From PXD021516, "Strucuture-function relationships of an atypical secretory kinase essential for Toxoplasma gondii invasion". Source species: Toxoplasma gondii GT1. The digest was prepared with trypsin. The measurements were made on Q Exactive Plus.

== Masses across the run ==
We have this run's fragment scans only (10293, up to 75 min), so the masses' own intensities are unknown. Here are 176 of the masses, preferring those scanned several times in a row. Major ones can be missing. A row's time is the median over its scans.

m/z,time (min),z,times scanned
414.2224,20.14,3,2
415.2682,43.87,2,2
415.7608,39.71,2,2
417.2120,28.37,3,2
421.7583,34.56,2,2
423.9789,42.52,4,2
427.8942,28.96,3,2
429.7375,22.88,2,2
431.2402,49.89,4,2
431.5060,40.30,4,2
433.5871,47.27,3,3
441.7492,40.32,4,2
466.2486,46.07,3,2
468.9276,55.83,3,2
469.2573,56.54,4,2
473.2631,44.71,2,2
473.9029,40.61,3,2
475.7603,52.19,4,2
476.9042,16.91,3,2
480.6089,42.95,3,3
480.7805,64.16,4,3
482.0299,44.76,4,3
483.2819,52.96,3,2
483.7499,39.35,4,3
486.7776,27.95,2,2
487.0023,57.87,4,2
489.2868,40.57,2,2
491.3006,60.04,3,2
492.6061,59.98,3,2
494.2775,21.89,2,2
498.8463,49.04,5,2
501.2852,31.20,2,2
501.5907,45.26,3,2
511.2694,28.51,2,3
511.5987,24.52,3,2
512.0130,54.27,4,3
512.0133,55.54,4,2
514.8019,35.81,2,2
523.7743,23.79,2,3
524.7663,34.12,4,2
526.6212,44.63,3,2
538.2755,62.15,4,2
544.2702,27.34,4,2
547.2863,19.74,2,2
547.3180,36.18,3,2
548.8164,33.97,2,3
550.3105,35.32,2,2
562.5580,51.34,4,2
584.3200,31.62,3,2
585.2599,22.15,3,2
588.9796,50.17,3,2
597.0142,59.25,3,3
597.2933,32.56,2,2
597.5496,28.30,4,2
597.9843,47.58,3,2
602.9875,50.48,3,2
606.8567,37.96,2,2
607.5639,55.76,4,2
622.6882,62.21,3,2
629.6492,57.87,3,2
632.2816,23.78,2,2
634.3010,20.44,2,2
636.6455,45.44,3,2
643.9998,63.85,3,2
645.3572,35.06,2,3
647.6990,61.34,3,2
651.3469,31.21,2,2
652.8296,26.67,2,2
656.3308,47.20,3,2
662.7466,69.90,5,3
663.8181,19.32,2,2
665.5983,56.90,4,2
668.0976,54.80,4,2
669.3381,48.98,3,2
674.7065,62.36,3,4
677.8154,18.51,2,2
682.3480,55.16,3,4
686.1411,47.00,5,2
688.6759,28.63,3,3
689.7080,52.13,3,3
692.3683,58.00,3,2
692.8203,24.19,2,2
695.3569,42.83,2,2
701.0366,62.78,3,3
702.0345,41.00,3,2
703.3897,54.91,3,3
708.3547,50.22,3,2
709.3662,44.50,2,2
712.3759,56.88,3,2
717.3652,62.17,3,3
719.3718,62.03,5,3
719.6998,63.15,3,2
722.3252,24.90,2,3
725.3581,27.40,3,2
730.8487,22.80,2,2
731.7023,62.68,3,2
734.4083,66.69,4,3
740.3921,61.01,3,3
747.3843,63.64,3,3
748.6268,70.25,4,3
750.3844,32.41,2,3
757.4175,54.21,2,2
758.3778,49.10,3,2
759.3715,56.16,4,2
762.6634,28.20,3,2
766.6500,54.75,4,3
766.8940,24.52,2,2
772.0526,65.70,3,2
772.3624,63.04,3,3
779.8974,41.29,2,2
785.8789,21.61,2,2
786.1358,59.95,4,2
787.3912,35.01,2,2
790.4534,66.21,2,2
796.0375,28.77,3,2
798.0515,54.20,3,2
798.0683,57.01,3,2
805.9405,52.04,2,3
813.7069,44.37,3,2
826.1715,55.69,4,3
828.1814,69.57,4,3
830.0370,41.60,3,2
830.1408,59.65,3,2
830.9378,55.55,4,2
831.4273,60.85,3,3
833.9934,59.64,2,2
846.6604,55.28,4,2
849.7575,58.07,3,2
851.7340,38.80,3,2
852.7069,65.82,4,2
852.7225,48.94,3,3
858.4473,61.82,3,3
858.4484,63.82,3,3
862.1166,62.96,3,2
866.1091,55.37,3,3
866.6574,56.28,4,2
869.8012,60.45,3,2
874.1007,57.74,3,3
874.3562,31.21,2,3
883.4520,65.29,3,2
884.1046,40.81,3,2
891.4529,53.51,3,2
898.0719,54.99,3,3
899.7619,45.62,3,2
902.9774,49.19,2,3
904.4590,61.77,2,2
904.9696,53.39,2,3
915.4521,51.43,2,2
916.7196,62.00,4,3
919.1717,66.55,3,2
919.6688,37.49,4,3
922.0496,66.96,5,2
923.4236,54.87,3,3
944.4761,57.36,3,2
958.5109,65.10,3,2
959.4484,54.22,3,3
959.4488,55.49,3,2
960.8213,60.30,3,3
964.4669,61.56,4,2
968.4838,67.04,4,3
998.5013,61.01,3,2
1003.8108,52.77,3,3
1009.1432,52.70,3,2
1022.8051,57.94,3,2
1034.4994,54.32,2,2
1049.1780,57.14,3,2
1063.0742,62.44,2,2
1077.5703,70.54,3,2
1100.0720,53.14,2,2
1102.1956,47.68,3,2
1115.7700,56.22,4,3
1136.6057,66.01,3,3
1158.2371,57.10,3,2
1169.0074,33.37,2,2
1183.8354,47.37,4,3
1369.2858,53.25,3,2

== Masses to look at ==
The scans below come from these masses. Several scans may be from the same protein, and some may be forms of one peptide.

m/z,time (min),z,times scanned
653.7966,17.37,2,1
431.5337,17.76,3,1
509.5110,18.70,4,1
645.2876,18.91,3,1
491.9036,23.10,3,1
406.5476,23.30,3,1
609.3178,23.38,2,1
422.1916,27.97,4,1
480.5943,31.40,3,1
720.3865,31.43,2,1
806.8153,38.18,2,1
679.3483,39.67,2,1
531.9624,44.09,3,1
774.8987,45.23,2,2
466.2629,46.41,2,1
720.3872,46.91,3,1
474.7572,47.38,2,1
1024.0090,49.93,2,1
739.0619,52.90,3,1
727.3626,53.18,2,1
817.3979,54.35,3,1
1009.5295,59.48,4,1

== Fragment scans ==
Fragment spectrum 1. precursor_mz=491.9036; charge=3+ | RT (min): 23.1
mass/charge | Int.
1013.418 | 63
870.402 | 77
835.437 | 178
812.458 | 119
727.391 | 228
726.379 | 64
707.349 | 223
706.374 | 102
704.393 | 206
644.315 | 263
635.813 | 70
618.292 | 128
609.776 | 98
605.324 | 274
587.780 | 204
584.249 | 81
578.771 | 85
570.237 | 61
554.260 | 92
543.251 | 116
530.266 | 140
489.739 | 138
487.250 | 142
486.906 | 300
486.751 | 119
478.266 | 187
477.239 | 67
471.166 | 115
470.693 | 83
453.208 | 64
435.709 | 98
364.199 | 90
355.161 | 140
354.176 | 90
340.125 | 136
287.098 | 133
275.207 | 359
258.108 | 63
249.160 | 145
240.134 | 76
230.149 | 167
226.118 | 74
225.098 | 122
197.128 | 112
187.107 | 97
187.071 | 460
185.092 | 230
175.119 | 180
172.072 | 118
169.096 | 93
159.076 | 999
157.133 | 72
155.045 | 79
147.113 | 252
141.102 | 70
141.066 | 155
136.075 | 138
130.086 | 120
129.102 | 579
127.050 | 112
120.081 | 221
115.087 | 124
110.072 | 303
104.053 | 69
First choice: DALDSHMVGGTDKK
Match confidence: confident, 99%
Source protein: Delta-aminolevulinic acid dehydratase (TGGT1_253900, S7ULV4)
Peak assignments: 147.113 = y1+ | 275.207 = y2+ | 605.324 = y6+ | 704.393 = y7+ | 835.437 = y8+ | 486.751 = y9++ | 530.266 = y10++ | 587.780 = y11++ | 644.315 = y12++ | 187.071 = b2+ | 129.102 = y1-H2O+ | 130.086 = y1-NH3+ | 187.107 = y3-NH3++ | 578.771 = y11-H2O++ | 635.813 = y12-NH3++ | 159.076 = a2+ | 225.098 = int. SH | 340.125 = int. DSH | 453.208 = int. LDSH | 471.166 = int. DSHM | 104.053 = imm. M | 110.072 = imm. H | 487.250 = y9++ M+1

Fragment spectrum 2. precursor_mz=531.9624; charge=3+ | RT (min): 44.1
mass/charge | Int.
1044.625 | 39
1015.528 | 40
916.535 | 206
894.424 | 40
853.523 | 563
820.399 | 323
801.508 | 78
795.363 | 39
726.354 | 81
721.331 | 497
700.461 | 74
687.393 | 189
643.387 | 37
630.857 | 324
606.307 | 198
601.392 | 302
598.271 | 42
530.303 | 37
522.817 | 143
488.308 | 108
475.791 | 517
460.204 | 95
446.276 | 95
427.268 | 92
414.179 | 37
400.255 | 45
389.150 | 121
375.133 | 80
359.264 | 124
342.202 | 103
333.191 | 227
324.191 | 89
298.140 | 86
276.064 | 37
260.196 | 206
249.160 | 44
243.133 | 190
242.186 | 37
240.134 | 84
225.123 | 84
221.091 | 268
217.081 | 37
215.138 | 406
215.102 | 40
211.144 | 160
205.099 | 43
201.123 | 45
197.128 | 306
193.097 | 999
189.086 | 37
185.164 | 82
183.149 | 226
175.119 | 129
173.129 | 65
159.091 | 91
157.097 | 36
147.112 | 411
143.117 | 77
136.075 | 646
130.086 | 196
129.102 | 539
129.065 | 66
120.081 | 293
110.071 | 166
First choice: GYISEKDTVLEVLK
Match confidence: confident, 99%
Source protein: Delta-aminolevulinic acid dehydratase (TGGT1_253900, S7ULV4)
Peak assignments: 147.112 = y1+ | 260.196 = y2+ | 359.264 = y3+ | 488.308 = y4+ | 601.392 = y5+ | 700.461 = y6+ | 801.508 = y7+ | 916.535 = y8+ | 1044.625 = y9+ | 522.817 = y9++ | 630.857 = y11++ | 687.393 = y12++ | 221.091 = b2+ | 894.424 = b8+ | 129.102 = y1-H2O+ | 130.086 = y1-NH3+ | 242.186 = y2-H2O+ | 193.097 = a2+ | 460.204 = int. SEKD | 136.075 = imm. Y
Likely co-fragmented peptide: ELVDC[+57.0215]LWK (2+), giving 243.133 = b2+ | 333.191 = y2+ | 342.202 = b3+ | 446.276 = y3+ | 606.307 = y4+ | 721.331 = y5+ | 820.399 = y6+

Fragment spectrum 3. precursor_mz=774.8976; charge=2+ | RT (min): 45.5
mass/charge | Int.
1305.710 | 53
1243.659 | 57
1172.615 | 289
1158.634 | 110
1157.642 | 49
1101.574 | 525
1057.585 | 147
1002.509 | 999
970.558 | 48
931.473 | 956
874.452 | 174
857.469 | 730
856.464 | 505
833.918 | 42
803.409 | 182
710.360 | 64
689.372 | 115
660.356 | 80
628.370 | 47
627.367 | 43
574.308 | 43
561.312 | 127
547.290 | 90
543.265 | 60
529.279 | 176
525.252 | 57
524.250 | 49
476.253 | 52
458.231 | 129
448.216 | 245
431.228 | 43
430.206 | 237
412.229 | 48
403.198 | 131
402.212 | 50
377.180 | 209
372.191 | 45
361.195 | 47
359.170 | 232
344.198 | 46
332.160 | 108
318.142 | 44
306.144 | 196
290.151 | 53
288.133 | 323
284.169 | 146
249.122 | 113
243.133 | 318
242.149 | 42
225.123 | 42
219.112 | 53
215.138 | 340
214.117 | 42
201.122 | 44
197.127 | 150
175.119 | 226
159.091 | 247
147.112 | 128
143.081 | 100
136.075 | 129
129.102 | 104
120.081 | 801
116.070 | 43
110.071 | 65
First choice: ASFAAVAGANGASLWR
Match confidence: confident, 98%
Source protein: WD domain, G-beta repeat-containing protein (TGGT1_311400, S7UT11)
Peak assignments: 175.119 = y1+ | 361.195 = y2+ | 561.312 = y4+ | 689.372 = y6+ | 803.409 = y7+ | 874.452 = y8+ | 931.473 = y9+ | 1002.509 = y10+ | 1101.574 = y11+ | 1172.615 = y12+ | 1243.659 = y13+ | 306.144 = b3+ | 377.180 = b4+ | 448.216 = b5+ | 547.290 = b6+ | 288.133 = b3-H2O+ | 359.170 = b4-H2O+ | 430.206 = b5-H2O+ | 529.279 = b6-H2O+ | 143.081 = int. AA | 201.122 = int. SL | 219.112 = int. FA | 242.149 = int. AAV | 290.151 = int. FAA | 120.081 = imm. F | 159.091 = imm. W

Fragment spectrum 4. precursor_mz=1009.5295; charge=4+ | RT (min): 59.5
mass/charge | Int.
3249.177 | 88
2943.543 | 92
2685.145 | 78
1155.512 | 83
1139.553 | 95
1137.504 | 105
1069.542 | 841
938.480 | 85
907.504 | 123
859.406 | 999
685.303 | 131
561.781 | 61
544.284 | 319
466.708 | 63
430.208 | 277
First choice: QLVQENLVKPSSLIYPLFVHDEETSVPIPSMPGQSR
Match confidence: possible, 60%
Source protein: Delta-aminolevulinic acid dehydratase (TGGT1_253900, S7ULV4), if the peptide is right
Peak assignments: 544.284 = y5+ | 859.406 = y8+ | 430.208 = y8++ | 1069.542 = y10+ | 907.504 = b8-NH3+

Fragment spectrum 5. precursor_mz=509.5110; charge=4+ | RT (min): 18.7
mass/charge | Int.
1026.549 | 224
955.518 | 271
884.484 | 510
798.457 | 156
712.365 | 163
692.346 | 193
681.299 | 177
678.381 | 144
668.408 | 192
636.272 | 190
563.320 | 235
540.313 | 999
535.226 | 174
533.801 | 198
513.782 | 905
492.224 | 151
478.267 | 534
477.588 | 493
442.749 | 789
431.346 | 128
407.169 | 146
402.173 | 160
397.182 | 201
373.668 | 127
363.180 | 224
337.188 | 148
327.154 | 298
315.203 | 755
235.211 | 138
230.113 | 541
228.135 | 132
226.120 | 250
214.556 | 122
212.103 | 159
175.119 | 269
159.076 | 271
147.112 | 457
First choice: ETHGQGATGAVAASEKPQPAK
Match confidence: probable, 90%
Source protein: Putative Superkiller viralicidic activity 2 family 2 (TGGT1_213770, S7UNI4)
Peak assignments: 147.112 = y1+ | 315.203 = y3+ | 540.313 = y5+ | 668.408 = y6+ | 884.484 = y8+ | 442.749 = y8++ | 955.518 = y9+ | 478.267 = y9++ | 1026.549 = y10+ | 513.782 = y10++ | 563.320 = y11++ | 681.299 = b7+ | 407.169 = b4-H2O+ | 535.226 = b5-H2O+ | 159.076 = int. TG | 212.103 = int. GAT-H2O | 226.120 = int. PQ | 228.135 = int. GAV | 230.113 = int. GAT

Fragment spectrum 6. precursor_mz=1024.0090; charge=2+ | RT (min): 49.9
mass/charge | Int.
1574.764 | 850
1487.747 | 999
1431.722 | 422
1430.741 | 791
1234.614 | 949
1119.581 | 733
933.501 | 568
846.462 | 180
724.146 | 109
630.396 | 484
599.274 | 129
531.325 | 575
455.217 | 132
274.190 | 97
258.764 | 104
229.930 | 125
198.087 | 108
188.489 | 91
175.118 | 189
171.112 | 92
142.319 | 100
First choice: LGSSQSGPVDWSSEVGSLVR
Match confidence: confident, 99%
Source protein: WD domain, G-beta repeat-containing protein (TGGT1_311400, S7UT11)
Peak assignments: 175.118 = y1+ | 274.190 = y2+ | 531.325 = y5+ | 630.396 = y6+ | 846.462 = y8+ | 933.501 = y9+ | 1119.581 = y10+ | 1234.614 = y11+ | 1430.741 = y13+ | 1487.747 = y14+ | 1574.764 = y15+ | 171.112 = b2+ | 455.217 = b5-H2O+ | 599.274 = b7-H2O+

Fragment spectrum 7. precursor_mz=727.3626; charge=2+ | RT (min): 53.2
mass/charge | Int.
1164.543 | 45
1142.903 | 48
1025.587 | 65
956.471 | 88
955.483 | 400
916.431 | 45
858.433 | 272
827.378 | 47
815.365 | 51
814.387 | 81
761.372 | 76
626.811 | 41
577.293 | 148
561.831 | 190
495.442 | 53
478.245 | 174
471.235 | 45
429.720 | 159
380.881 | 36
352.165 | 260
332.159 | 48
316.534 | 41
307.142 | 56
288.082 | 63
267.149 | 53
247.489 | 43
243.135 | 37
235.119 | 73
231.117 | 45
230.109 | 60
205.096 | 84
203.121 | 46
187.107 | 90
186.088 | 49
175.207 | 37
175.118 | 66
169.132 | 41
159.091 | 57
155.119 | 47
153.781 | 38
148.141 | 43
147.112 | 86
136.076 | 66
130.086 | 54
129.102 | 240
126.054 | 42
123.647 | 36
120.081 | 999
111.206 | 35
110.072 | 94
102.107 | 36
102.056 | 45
First choice: FGFFPPPSPFEGK
Match confidence: confident, 99%
Source protein: WD domain, G-beta repeat-containing protein (TGGT1_311400, S7UT11)
Peak assignments: 147.112 = y1+ | 577.293 = y5+ | 761.372 = y7+ | 858.433 = y8+ | 429.720 = y8++ | 955.483 = y9+ | 478.245 = y9++ | 205.096 = b2+ | 352.165 = b3+ | 129.102 = y1-H2O+ | 130.086 = y1-NH3+ | 187.107 = y2-NH3+ | 956.471 = b9-H2O+ | 332.159 = int. SPF | 102.056 = imm. E | 120.081 = imm. F

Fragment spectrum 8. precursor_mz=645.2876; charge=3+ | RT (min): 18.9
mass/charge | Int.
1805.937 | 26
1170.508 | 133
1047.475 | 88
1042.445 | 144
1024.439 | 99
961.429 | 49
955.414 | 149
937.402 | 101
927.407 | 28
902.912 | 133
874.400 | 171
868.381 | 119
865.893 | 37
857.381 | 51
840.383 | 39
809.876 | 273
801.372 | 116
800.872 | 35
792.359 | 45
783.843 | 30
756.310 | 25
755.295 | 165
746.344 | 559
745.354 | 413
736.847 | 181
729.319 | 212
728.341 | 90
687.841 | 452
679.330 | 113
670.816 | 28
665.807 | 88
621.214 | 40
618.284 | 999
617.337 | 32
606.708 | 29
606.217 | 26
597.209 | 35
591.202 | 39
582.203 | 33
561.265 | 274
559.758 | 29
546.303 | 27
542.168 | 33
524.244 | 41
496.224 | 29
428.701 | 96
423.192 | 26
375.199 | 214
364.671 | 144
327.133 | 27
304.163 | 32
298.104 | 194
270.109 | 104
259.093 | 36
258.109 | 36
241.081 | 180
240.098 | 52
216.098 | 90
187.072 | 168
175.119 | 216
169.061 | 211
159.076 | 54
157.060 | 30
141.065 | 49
First choice: EGEEDGRLSSQQGGEAER
Match confidence: confident, 99%
Source protein: WD domain, G-beta repeat-containing protein (TGGT1_311400, S7UT11)
Peak assignments: 175.119 = y1+ | 304.163 = y2+ | 375.199 = y3+ | 561.265 = y5+ | 618.284 = y6+ | 746.344 = y7+ | 874.400 = y8+ | 961.429 = y9+ | 687.841 = y13++ | 745.354 = y14++ | 809.876 = y15++ | 902.912 = y17++ | 187.072 = b2+ | 728.341 = y7-H2O+ | 729.319 = y7-NH3+ | 364.671 = y7-H2O++ | 857.381 = y8-NH3+ | 428.701 = y8-H2O++ | 679.330 = y13-NH3++ | 736.847 = y14-NH3++ | 800.872 = y15-H2O++ | 169.061 = b2-H2O+ | 298.104 = b3-H2O+ | 542.168 = b5-H2O+ | 755.295 = b7-H2O+ | 868.381 = b8-H2O+ | 955.414 = b9-H2O+ | 1042.445 = b10-H2O+ | 1170.508 = b11-H2O+ | 159.076 = a2+ | 216.098 = int. SQ | 240.098 = int. GEA-H2O | 241.081 = int. EE-H2O | 258.109 = int. GEA | 259.093 = int. EE

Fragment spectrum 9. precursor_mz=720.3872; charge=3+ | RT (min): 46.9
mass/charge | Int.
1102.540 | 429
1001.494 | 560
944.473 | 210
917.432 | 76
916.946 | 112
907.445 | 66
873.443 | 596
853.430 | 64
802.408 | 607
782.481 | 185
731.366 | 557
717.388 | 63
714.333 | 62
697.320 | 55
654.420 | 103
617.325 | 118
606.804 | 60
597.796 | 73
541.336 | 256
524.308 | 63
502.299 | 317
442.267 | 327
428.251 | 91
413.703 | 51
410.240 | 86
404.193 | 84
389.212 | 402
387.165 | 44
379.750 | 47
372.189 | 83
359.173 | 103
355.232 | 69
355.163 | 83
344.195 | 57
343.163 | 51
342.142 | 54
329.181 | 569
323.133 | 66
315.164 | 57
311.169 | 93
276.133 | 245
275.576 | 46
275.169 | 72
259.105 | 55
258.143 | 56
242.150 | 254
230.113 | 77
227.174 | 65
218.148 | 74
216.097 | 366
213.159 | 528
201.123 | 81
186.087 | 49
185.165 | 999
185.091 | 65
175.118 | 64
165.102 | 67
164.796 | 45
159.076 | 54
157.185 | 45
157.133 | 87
First choice: VISQLLQFQTGAAANDLNQK
Match confidence: confident, 99%
Source protein: WD domain, G-beta repeat-containing protein (TGGT1_311400, S7UT11)
Peak assignments: 275.169 = y2+ | 389.212 = y3+ | 502.299 = y4+ | 617.325 = y5+ | 731.366 = y6+ | 802.408 = y7+ | 873.443 = y8+ | 944.473 = y9+ | 1001.494 = y10+ | 1102.540 = y11+ | 213.159 = b2+ | 428.251 = b4+ | 541.336 = b5+ | 654.420 = b6+ | 782.481 = b7+ | 258.143 = y2-NH3+ | 372.189 = y3-NH3+ | 714.333 = y6-NH3+ | 606.804 = y12-H2O++ | 410.240 = b4-H2O+ | 524.308 = b5-NH3+ | 185.165 = a2+ | 159.076 = int. TG | 186.087 = int. AN | 201.123 = int. IS | 216.097 = int. SQ | 227.174 = int. LL | 230.113 = int. QT | 242.150 = int. QL | 276.133 = int. QF | 311.169 = int. ISQ-H2O | 329.181 = int. ISQ | 343.163 = int. NDL | 355.232 = int. QLL | 404.193 = int. QFQ | 442.267 = int. ISQL

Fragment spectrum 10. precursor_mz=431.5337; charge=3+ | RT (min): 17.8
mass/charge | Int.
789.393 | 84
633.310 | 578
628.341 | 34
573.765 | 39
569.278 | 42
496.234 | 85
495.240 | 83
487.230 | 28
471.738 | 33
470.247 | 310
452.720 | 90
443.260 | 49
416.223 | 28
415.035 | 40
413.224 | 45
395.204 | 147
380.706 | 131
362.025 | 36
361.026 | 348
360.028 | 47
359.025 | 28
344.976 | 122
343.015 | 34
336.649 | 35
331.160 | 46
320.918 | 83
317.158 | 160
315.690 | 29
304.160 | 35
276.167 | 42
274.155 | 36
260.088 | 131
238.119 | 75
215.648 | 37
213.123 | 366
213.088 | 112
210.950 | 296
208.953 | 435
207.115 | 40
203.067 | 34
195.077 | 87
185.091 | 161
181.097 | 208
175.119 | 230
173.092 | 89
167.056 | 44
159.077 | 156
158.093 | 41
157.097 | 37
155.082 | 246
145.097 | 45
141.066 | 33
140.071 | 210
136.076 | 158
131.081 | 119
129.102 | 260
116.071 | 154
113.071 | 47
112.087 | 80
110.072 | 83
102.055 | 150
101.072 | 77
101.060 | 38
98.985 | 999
First choice: ETASDGVYGHTR
Match confidence: confident, 99%
Source protein: WD domain, G-beta repeat-containing protein (TGGT1_311400, S7UT11)
Peak assignments: 175.119 = y1+ | 276.167 = y2+ | 413.224 = y3+ | 207.115 = y3++ | 470.247 = y4+ | 633.310 = y5+ | 317.158 = y5++ | 789.393 = y7+ | 395.204 = y7++ | 452.720 = y8++ | 496.234 = y9++ | 331.160 = y9+++ | 158.093 = y1-NH3+ | 487.230 = y9-H2O++ | 573.765 = y11-NH3++ | 213.088 = b2-H2O+ | 102.055 = a1+ | 260.088 = int. SDG | 110.072 = imm. H | 112.087 = imm. R-NH3 | 136.076 = imm. Y

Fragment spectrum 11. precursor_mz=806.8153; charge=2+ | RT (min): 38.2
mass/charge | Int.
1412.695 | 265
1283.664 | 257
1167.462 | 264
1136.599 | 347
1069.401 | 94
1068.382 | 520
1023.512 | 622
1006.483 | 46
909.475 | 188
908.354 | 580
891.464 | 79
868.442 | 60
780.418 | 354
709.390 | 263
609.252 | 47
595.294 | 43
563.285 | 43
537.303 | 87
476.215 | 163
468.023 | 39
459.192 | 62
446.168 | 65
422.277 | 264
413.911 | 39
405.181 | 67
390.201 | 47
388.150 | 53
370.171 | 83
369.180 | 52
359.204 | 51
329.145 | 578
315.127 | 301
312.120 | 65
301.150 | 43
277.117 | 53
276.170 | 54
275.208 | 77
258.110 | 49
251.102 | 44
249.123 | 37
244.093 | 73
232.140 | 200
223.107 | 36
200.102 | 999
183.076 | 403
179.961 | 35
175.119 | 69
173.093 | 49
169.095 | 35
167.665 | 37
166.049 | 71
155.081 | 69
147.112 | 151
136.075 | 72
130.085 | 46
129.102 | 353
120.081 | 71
First choice: AGADMVC[+57.0215]PSDMMDGR
Match confidence: confident, 99%
Source protein: Delta-aminolevulinic acid dehydratase (TGGT1_253900, S7ULV4)
Peak assignments: 175.119 = y1+ | 232.140 = y2+ | 609.252 = y5+ | 908.354 = y8+ | 1068.382 = y9+ | 1167.462 = y10+ | 200.102 = b3+ | 315.127 = b4+ | 446.168 = b5+ | 244.093 = int. GAD

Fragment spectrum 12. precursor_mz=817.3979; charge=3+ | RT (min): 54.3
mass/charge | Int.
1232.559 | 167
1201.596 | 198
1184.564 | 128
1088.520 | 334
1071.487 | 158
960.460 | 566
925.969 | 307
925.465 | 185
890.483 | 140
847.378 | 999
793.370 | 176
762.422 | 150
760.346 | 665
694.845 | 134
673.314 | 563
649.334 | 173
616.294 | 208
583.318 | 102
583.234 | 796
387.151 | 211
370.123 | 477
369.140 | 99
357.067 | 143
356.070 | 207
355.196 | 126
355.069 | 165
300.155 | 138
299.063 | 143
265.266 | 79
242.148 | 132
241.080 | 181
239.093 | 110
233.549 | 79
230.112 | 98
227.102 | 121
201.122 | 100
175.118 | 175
First choice: QEEVDPEKFFLQLSSGPENEK
Match confidence: probable, 90%
Source protein: WD domain, G-beta repeat-containing protein (TGGT1_311400, S7UT11)
Peak assignments: 616.294 = y5+ | 673.314 = y6+ | 760.346 = y7+ | 847.378 = y8+ | 960.460 = y9+ | 1088.520 = y10+ | 1201.596 = y11+ | 925.465 = y16++ | 387.151 = b3+ | 1071.487 = y10-NH3+ | 241.080 = b2-NH3+ | 369.140 = b3-H2O+ | 370.123 = b3-NH3+ | 583.234 = b5-H2O+ | 230.112 = a2+ | 201.122 = int. LS | 227.102 = int. PE | 242.148 = int. LQ | 355.196 = int. PEK | 649.334 = int. PEKFF | 762.422 = int. PEKFFL | 925.969 = y16++ M+1

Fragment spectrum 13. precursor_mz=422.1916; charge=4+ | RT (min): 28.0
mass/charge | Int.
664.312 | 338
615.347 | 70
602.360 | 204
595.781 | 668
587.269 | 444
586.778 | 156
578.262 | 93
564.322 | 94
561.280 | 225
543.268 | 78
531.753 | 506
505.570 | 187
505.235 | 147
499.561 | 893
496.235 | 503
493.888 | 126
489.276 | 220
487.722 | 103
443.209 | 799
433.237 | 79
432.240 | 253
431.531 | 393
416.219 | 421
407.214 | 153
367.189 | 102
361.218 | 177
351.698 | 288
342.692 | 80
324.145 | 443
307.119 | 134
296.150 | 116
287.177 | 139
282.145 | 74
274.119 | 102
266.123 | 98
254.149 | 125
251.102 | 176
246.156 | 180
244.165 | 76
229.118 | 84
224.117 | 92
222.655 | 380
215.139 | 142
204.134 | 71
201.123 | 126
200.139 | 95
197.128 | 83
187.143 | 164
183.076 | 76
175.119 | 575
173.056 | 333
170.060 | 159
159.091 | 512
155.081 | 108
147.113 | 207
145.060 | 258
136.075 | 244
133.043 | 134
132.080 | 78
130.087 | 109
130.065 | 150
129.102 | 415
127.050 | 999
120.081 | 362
First choice: GDWHQAC[+57.0215]EEELRR
Match confidence: confident, 99%
Source protein: WD domain, G-beta repeat-containing protein (TGGT1_311400, S7UT11)
Peak assignments: 175.119 = y1+ | 222.655 = y3++ | 287.177 = y4++ | 351.698 = y5++ | 416.219 = y6++ | 496.235 = y7++ | 531.753 = y8++ | 595.781 = y9++ | 664.312 = y10++ | 443.209 = y10+++ | 505.235 = y11+++ | 173.056 = b2+ | 342.692 = y5-H2O++ | 407.214 = y6-H2O++ | 487.722 = y7-NH3++ | 586.778 = y9-H2O++ | 587.269 = y9-NH3++ | 145.060 = a2+ | 266.123 = int. HQ | 296.150 = int. WH-CO | 324.145 = int. WH | 133.043 = imm. C(cam) | 159.091 = imm. W | 505.570 = y11+++ M+1

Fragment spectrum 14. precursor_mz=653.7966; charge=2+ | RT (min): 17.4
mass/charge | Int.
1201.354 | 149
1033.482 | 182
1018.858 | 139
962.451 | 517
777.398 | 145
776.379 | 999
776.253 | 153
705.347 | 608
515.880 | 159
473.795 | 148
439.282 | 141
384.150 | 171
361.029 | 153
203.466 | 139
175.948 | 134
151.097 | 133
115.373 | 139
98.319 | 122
First choice: EGSAGEASAAATER
Match confidence: probable, 90%
Source protein: Putative Superkiller viralicidic activity 2 family 2 (TGGT1_213770, S7UNI4)
Peak assignments: 705.347 = y7+ | 776.379 = y8+ | 962.451 = y10+ | 1033.482 = y11+ | 384.150 = b5-H2O+

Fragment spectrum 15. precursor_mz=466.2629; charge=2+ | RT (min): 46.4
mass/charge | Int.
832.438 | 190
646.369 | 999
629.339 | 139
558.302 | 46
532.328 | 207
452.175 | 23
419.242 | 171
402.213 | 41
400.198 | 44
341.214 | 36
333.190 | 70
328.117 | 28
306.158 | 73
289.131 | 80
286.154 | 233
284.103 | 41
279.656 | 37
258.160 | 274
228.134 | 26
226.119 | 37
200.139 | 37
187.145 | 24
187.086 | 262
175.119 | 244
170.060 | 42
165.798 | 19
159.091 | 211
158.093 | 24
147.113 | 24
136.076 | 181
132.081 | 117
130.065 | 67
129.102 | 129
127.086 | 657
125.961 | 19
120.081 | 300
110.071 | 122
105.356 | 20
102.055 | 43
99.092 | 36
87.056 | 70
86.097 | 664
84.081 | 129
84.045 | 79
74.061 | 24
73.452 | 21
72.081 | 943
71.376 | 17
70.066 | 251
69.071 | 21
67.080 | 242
First choice: VWNLLMR
Match confidence: confident, 99%
Source protein: WD domain, G-beta repeat-containing protein (TGGT1_311400, S7UT11)
Peak assignments: 175.119 = y1+ | 306.158 = y2+ | 419.242 = y3+ | 532.328 = y4+ | 646.369 = y5+ | 286.154 = b2+ | 400.198 = b3+ | 158.093 = y1-NH3+ | 289.131 = y2-NH3+ | 402.213 = y3-NH3+ | 629.339 = y5-NH3+ | 258.160 = a2+ | 200.139 = int. NL-CO | 228.134 = int. NL | 72.081 = imm. V | 86.097 = imm. L/I | 87.056 = imm. N | 159.091 = imm. W

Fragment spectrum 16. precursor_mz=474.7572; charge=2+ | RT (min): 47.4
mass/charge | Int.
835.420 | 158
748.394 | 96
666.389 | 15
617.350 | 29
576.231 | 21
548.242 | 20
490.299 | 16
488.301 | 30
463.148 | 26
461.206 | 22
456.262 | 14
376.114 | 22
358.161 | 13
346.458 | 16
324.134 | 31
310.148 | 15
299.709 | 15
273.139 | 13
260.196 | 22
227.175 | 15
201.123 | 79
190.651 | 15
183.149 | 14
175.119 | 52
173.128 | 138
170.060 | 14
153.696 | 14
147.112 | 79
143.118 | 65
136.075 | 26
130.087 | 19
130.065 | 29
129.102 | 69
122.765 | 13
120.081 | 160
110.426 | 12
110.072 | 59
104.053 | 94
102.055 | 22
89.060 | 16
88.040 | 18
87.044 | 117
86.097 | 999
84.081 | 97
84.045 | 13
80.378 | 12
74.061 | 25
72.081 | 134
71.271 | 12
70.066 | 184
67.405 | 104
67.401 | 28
First choice: LSMEDLLK
Match confidence: confident, 99%
Source protein: Delta-aminolevulinic acid dehydratase (TGGT1_253900, S7ULV4)
Peak assignments: 147.112 = y1+ | 260.196 = y2+ | 617.350 = y5+ | 748.394 = y6+ | 835.420 = y7+ | 201.123 = b2+ | 461.206 = b4+ | 576.231 = b5+ | 129.102 = y1-H2O+ | 130.087 = y1-NH3+ | 173.128 = a2+ | 227.175 = int. LL | 358.161 = int. EDL | 376.114 = int. MED | 463.148 = int. SMED | 84.045 = imm. E-H2O | 84.081 = imm. K-NH3 | 86.097 = imm. L/I | 88.040 = imm. D | 102.055 = imm. E | 104.053 = imm. M

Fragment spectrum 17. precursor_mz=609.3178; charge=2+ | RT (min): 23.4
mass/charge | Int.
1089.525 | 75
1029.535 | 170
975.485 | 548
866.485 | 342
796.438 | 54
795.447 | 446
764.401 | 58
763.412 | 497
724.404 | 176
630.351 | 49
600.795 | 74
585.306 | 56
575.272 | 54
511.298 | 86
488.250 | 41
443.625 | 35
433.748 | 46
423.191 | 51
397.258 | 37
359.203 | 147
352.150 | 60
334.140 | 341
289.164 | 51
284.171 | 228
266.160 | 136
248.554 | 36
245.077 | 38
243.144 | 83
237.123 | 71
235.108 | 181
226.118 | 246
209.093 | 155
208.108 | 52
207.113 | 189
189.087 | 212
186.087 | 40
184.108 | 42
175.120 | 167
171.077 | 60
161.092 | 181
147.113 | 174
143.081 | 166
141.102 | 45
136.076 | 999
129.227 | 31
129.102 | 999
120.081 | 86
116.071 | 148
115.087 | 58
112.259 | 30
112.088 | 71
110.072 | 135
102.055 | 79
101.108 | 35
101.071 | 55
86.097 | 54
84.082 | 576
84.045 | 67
First choice: STYAANVNIHK
Match confidence: confident, 99%
Source protein: WD domain, G-beta repeat-containing protein (TGGT1_311400, S7UT11)
Peak assignments: 147.113 = y1+ | 284.171 = y2+ | 397.258 = y3+ | 511.298 = y4+ | 724.404 = y6+ | 795.447 = y7+ | 866.485 = y8+ | 433.748 = y8++ | 1029.535 = y9+ | 189.087 = b2+ | 352.150 = b3+ | 423.191 = b4+ | 129.102 = y1-H2O+ | 266.160 = y2-H2O+ | 171.077 = b2-H2O+ | 334.140 = b3-H2O+ | 161.092 = a2+ | 115.087 = int. AA-CO | 143.081 = int. AA | 186.087 = int. AN | 207.113 = int. YA-CO | 235.108 = int. YA | 84.082 = imm. K-NH3 | 86.097 = imm. L/I | 101.108 = imm. K | 110.072 = imm. H | 136.076 = imm. Y

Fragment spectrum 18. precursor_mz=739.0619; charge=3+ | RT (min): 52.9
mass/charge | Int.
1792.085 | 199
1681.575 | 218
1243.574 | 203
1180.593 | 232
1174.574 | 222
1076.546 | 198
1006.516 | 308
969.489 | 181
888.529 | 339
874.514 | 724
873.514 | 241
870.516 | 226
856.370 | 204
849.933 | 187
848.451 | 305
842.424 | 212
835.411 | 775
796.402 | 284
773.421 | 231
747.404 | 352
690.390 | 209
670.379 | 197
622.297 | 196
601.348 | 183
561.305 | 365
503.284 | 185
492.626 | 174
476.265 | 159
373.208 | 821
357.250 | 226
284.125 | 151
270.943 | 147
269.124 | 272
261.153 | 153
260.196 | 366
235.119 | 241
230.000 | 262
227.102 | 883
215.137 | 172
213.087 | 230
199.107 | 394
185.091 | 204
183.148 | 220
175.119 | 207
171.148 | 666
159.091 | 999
First choice: VVPHVLATAFSSGTTSVWDLK
Match confidence: probable, 90%
Source protein: WD domain, G-beta repeat-containing protein (TGGT1_311400, S7UT11)
Peak assignments: 260.196 = y2+ | 561.305 = y4+ | 747.404 = y6+ | 848.451 = y7+ | 1006.516 = y9+ | 1180.593 = y11+ | 842.424 = y16++ | 888.529 = b9+ | 870.516 = b9-H2O+ | 969.489 = b19-H2O++ | 171.148 = a2+ | 159.091 = imm. W

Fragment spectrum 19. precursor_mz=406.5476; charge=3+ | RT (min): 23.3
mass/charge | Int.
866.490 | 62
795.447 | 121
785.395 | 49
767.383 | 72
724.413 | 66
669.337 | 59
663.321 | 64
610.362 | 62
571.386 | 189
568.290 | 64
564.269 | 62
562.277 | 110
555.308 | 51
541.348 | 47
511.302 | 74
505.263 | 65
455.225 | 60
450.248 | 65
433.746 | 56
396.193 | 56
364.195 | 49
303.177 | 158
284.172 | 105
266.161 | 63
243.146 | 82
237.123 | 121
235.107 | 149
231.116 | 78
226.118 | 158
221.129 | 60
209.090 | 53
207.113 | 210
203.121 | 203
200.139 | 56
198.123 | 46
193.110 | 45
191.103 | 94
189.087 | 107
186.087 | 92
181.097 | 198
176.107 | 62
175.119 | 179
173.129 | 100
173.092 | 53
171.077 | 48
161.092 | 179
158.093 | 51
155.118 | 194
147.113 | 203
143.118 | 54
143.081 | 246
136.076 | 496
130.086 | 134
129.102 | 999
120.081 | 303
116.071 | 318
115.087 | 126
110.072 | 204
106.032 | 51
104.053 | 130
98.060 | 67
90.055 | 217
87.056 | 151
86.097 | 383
Same neutral mass as scan 17, in a different charge state and at about the same time. The peaks in common include that scan's b2+, y1+, y2+, y4+, y6+, y7+, y8+ and y8++.
First choice: STYAANVNIHK
Match confidence: confident, 99%
Source protein: WD domain, G-beta repeat-containing protein (TGGT1_311400, S7UT11)
Peak assignments: 147.113 = y1+ | 284.172 = y2+ | 511.302 = y4+ | 610.362 = y5+ | 724.413 = y6+ | 795.447 = y7+ | 866.490 = y8+ | 433.746 = y8++ | 189.087 = b2+ | 129.102 = y1-H2O+ | 130.086 = y1-NH3+ | 266.161 = y2-H2O+ | 171.077 = b2-H2O+ | 161.092 = a2+ | 86.097 = imm. L/I | 87.056 = imm. N | 110.072 = imm. H | 136.076 = imm. Y

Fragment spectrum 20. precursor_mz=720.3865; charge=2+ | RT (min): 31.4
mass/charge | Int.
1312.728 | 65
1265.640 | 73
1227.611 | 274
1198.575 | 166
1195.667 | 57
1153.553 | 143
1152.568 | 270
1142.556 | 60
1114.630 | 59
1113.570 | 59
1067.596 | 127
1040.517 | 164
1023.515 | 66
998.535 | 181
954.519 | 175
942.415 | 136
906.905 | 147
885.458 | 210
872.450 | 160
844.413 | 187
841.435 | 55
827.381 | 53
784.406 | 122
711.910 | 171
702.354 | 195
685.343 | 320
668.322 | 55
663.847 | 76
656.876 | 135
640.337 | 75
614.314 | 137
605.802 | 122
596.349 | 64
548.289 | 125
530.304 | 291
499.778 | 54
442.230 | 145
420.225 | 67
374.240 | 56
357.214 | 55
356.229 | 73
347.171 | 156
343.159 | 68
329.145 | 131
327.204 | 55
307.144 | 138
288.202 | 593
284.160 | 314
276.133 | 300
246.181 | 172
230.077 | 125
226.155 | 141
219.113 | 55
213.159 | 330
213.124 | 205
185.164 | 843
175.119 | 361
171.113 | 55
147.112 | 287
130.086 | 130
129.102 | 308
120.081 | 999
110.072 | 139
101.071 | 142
First choice: IVNDLTVHQLC[+57.0215]K
Match confidence: confident, 99%
Source protein: Delta-aminolevulinic acid dehydratase (TGGT1_253900, S7ULV4)
Peak assignments: 147.112 = y1+ | 307.144 = y2+ | 420.225 = y3+ | 548.289 = y4+ | 685.343 = y5+ | 784.406 = y6+ | 885.458 = y7+ | 998.535 = y8+ | 499.778 = y8++ | 1113.570 = y9+ | 1227.611 = y10+ | 614.314 = y10++ | 663.847 = y11++ | 213.159 = b2+ | 327.204 = b3+ | 442.230 = b4+ | 129.102 = y1-H2O+ | 130.086 = y1-NH3+ | 668.322 = y5-NH3+ | 605.802 = y10-NH3++ | 185.164 = a2+ | 329.145 = int. VND | 343.159 = int. NDL | 101.071 = imm. Q | 110.072 = imm. H
Likely co-fragmented peptide: KPTEQGTVLLQVK (2+), giving 226.155 = b2+ | 246.181 = y2+ | 374.240 = y3+ | 841.435 = b8+ | 954.519 = b9+ | 1195.667 = b11+

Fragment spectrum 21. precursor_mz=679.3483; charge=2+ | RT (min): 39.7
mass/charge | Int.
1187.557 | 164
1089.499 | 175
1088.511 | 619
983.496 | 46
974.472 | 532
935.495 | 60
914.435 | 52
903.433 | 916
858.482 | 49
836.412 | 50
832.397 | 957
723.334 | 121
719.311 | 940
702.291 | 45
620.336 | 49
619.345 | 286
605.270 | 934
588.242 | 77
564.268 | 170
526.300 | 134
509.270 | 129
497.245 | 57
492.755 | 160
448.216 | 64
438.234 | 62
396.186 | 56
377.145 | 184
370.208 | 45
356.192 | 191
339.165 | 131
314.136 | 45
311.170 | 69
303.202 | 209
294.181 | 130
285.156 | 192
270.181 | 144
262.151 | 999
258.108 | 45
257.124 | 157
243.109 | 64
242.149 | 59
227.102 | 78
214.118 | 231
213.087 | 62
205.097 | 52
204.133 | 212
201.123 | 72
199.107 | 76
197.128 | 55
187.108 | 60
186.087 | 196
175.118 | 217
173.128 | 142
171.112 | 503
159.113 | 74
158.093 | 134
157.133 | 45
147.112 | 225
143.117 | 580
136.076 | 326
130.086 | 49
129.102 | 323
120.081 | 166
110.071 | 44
First choice: GIVNAALNPMDSR
Match confidence: confident, 99%
Source protein: WD domain, G-beta repeat-containing protein (TGGT1_311400, S7UT11)
Peak assignments: 175.118 = y1+ | 262.151 = y2+ | 605.270 = y5+ | 719.311 = y6+ | 832.397 = y7+ | 903.433 = y8+ | 974.472 = y9+ | 1088.511 = y10+ | 171.112 = b2+ | 270.181 = b3+ | 526.300 = b6+ | 158.093 = y1-NH3+ | 588.242 = y5-NH3+ | 702.291 = y6-NH3+ | 438.234 = b5-NH3+ | 509.270 = b6-NH3+ | 143.117 = a2+ | 186.087 = int. NA | 214.118 = int. VN | 257.124 = int. NAA | 285.156 = int. VNA | 356.192 = int. VNAA | 370.208 = int. NAAL

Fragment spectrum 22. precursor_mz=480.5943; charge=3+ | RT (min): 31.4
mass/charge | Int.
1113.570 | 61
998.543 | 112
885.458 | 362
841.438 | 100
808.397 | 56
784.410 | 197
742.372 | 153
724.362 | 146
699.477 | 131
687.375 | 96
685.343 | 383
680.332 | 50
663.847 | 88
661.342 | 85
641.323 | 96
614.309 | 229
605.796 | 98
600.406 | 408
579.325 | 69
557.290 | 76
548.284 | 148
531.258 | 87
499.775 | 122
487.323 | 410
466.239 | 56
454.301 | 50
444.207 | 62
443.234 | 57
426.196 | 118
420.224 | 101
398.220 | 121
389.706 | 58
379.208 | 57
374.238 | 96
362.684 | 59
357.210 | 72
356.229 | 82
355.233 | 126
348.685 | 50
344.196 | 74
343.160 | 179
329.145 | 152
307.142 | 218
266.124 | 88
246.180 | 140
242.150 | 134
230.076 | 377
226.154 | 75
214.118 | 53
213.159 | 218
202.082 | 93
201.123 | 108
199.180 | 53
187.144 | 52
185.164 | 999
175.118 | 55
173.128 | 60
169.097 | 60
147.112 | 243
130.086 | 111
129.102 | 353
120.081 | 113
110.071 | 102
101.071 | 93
Same neutral mass as scan 20, in a different charge state and at about the same time. Shared peaks include scan 20's y5+, y6+, y7+, y8+, y8++, y9+, y10++ and y11++.
First choice: IVNDLTVHQLC[+57.0215]K
Match confidence: confident, 99%
Source protein: Delta-aminolevulinic acid dehydratase (TGGT1_253900, S7ULV4)
Peak assignments: 147.112 = y1+ | 307.142 = y2+ | 420.224 = y3+ | 548.284 = y4+ | 685.343 = y5+ | 784.410 = y6+ | 885.458 = y7+ | 443.234 = y7++ | 998.543 = y8+ | 499.775 = y8++ | 1113.570 = y9+ | 557.290 = y9++ | 614.309 = y10++ | 663.847 = y11++ | 213.159 = b2+ | 129.102 = y1-H2O+ | 130.086 = y1-NH3+ | 531.258 = y4-NH3+ | 605.796 = y10-NH3++ | 185.164 = a2+ | 173.128 = int. TV-CO | 201.123 = int. TV | 202.082 = int. ND-CO | 214.118 = int. VN | 230.076 = int. ND | 242.150 = int. QL | 266.124 = int. HQ | 329.145 = int. VND | 343.160 = int. NDL | 379.208 = int. HQL | 444.207 = int. NDLT | 466.239 = int. TVHQ | 101.071 = imm. Q | 110.071 = imm. H
Likely co-fragmented peptide: KPTEQGTVLLQVK (3+), giving 226.154 = b2+ | 246.180 = y2+ | 374.238 = y3+ | 487.323 = y4+ | 600.406 = y5+ | 641.323 = b6+ | 699.477 = y6+ | 742.372 = b7+ | 841.438 = b8+

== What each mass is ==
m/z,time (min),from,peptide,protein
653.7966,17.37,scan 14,EGSAGEASAAATER,Putative Superkiller viralicidic activity 2 family 2 (S7UNI4)
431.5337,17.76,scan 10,ETASDGVYGHTR,"WD domain, G-beta repeat-containing protein (S7UT11)"
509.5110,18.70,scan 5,ETHGQGATGAVAASEKPQPAK,Putative Superkiller viralicidic activity 2 family 2 (S7UNI4)
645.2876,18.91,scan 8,EGEEDGRLSSQQGGEAER,"WD domain, G-beta repeat-containing protein (S7UT11)"
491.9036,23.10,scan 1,DALDSHMVGGTDKK,Delta-aminolevulinic acid dehydratase (S7ULV4)
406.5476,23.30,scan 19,STYAANVNIHK,"WD domain, G-beta repeat-containing protein (S7UT11)"
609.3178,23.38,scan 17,STYAANVNIHK,"WD domain, G-beta repeat-containing protein (S7UT11)"
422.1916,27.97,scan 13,GDWHQAC[+57.0215]EEELRR,"WD domain, G-beta repeat-containing protein (S7UT11)"
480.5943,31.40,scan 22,IVNDLTVHQLC[+57.0215]K,Delta-aminolevulinic acid dehydratase (S7ULV4)
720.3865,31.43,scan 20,IVNDLTVHQLC[+57.0215]K,Delta-aminolevulinic acid dehydratase (S7ULV4)
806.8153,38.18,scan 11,AGADMVC[+57.0215]PSDMMDGR,Delta-aminolevulinic acid dehydratase (S7ULV4)
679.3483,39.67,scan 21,GIVNAALNPMDSR,"WD domain, G-beta repeat-containing protein (S7UT11)"
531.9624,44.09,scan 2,GYISEKDTVLEVLK,Delta-aminolevulinic acid dehydratase (S7ULV4)
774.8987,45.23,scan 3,ASFAAVAGANGASLWR,"WD domain, G-beta repeat-containing protein (S7UT11)"
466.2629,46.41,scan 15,VWNLLMR,"WD domain, G-beta repeat-containing protein (S7UT11)"
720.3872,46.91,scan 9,VISQLLQFQTGAAANDLNQK,"WD domain, G-beta repeat-containing protein (S7UT11)"
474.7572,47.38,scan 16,LSMEDLLK,Delta-aminolevulinic acid dehydratase (S7ULV4)
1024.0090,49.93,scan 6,LGSSQSGPVDWSSEVGSLVR,"WD domain, G-beta repeat-containing protein (S7UT11)"
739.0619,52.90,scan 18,VVPHVLATAFSSGTTSVWDLK,"WD domain, G-beta repeat-containing protein (S7UT11)"
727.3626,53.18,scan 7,FGFFPPPSPFEGK,"WD domain, G-beta repeat-containing protein (S7UT11)"
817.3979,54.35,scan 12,QEEVDPEKFFLQLSSGPENEK,"WD domain, G-beta repeat-containing protein (S7UT11)"
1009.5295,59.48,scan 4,QLVQENLVKPSSLIYPLFVHDEETSVPIPSMPGQSR (uncertain),"Delta-aminolevulinic acid dehydratase (S7ULV4), if the peptide is right"

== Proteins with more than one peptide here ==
- Scans 1, 2, 11, 16, 20 and 22: 5 peptides of Delta-aminolevulinic acid dehydratase (TGGT1_253900, S7ULV4). These scans cover residues 372-379, 458-469, 477-491, 526-539 and 608-621 of its 658 residues. Scan 4 may belong here too.
- Scans 3, 6, 7, 8, 9, 10, 12, 13, 15, 17, 18, 19 and 21: 12 peptides of WD domain, G-beta repeat-containing protein (TGGT1_311400, S7UT11). These scans cover residues 240-260, 317-341, 541-553, 571-577, 720-740, 755-772, 793-812, 856-871, 1105-1117, 1464-1474 and 1500-1519 of its 1585 residues.
- Scans 5 and 14: 2 peptides of Putative Superkiller viralicidic activity 2 family 2 (TGGT1_213770, S7UNI4). These scans cover residues 205-218 and 834-854 of its 1206 residues.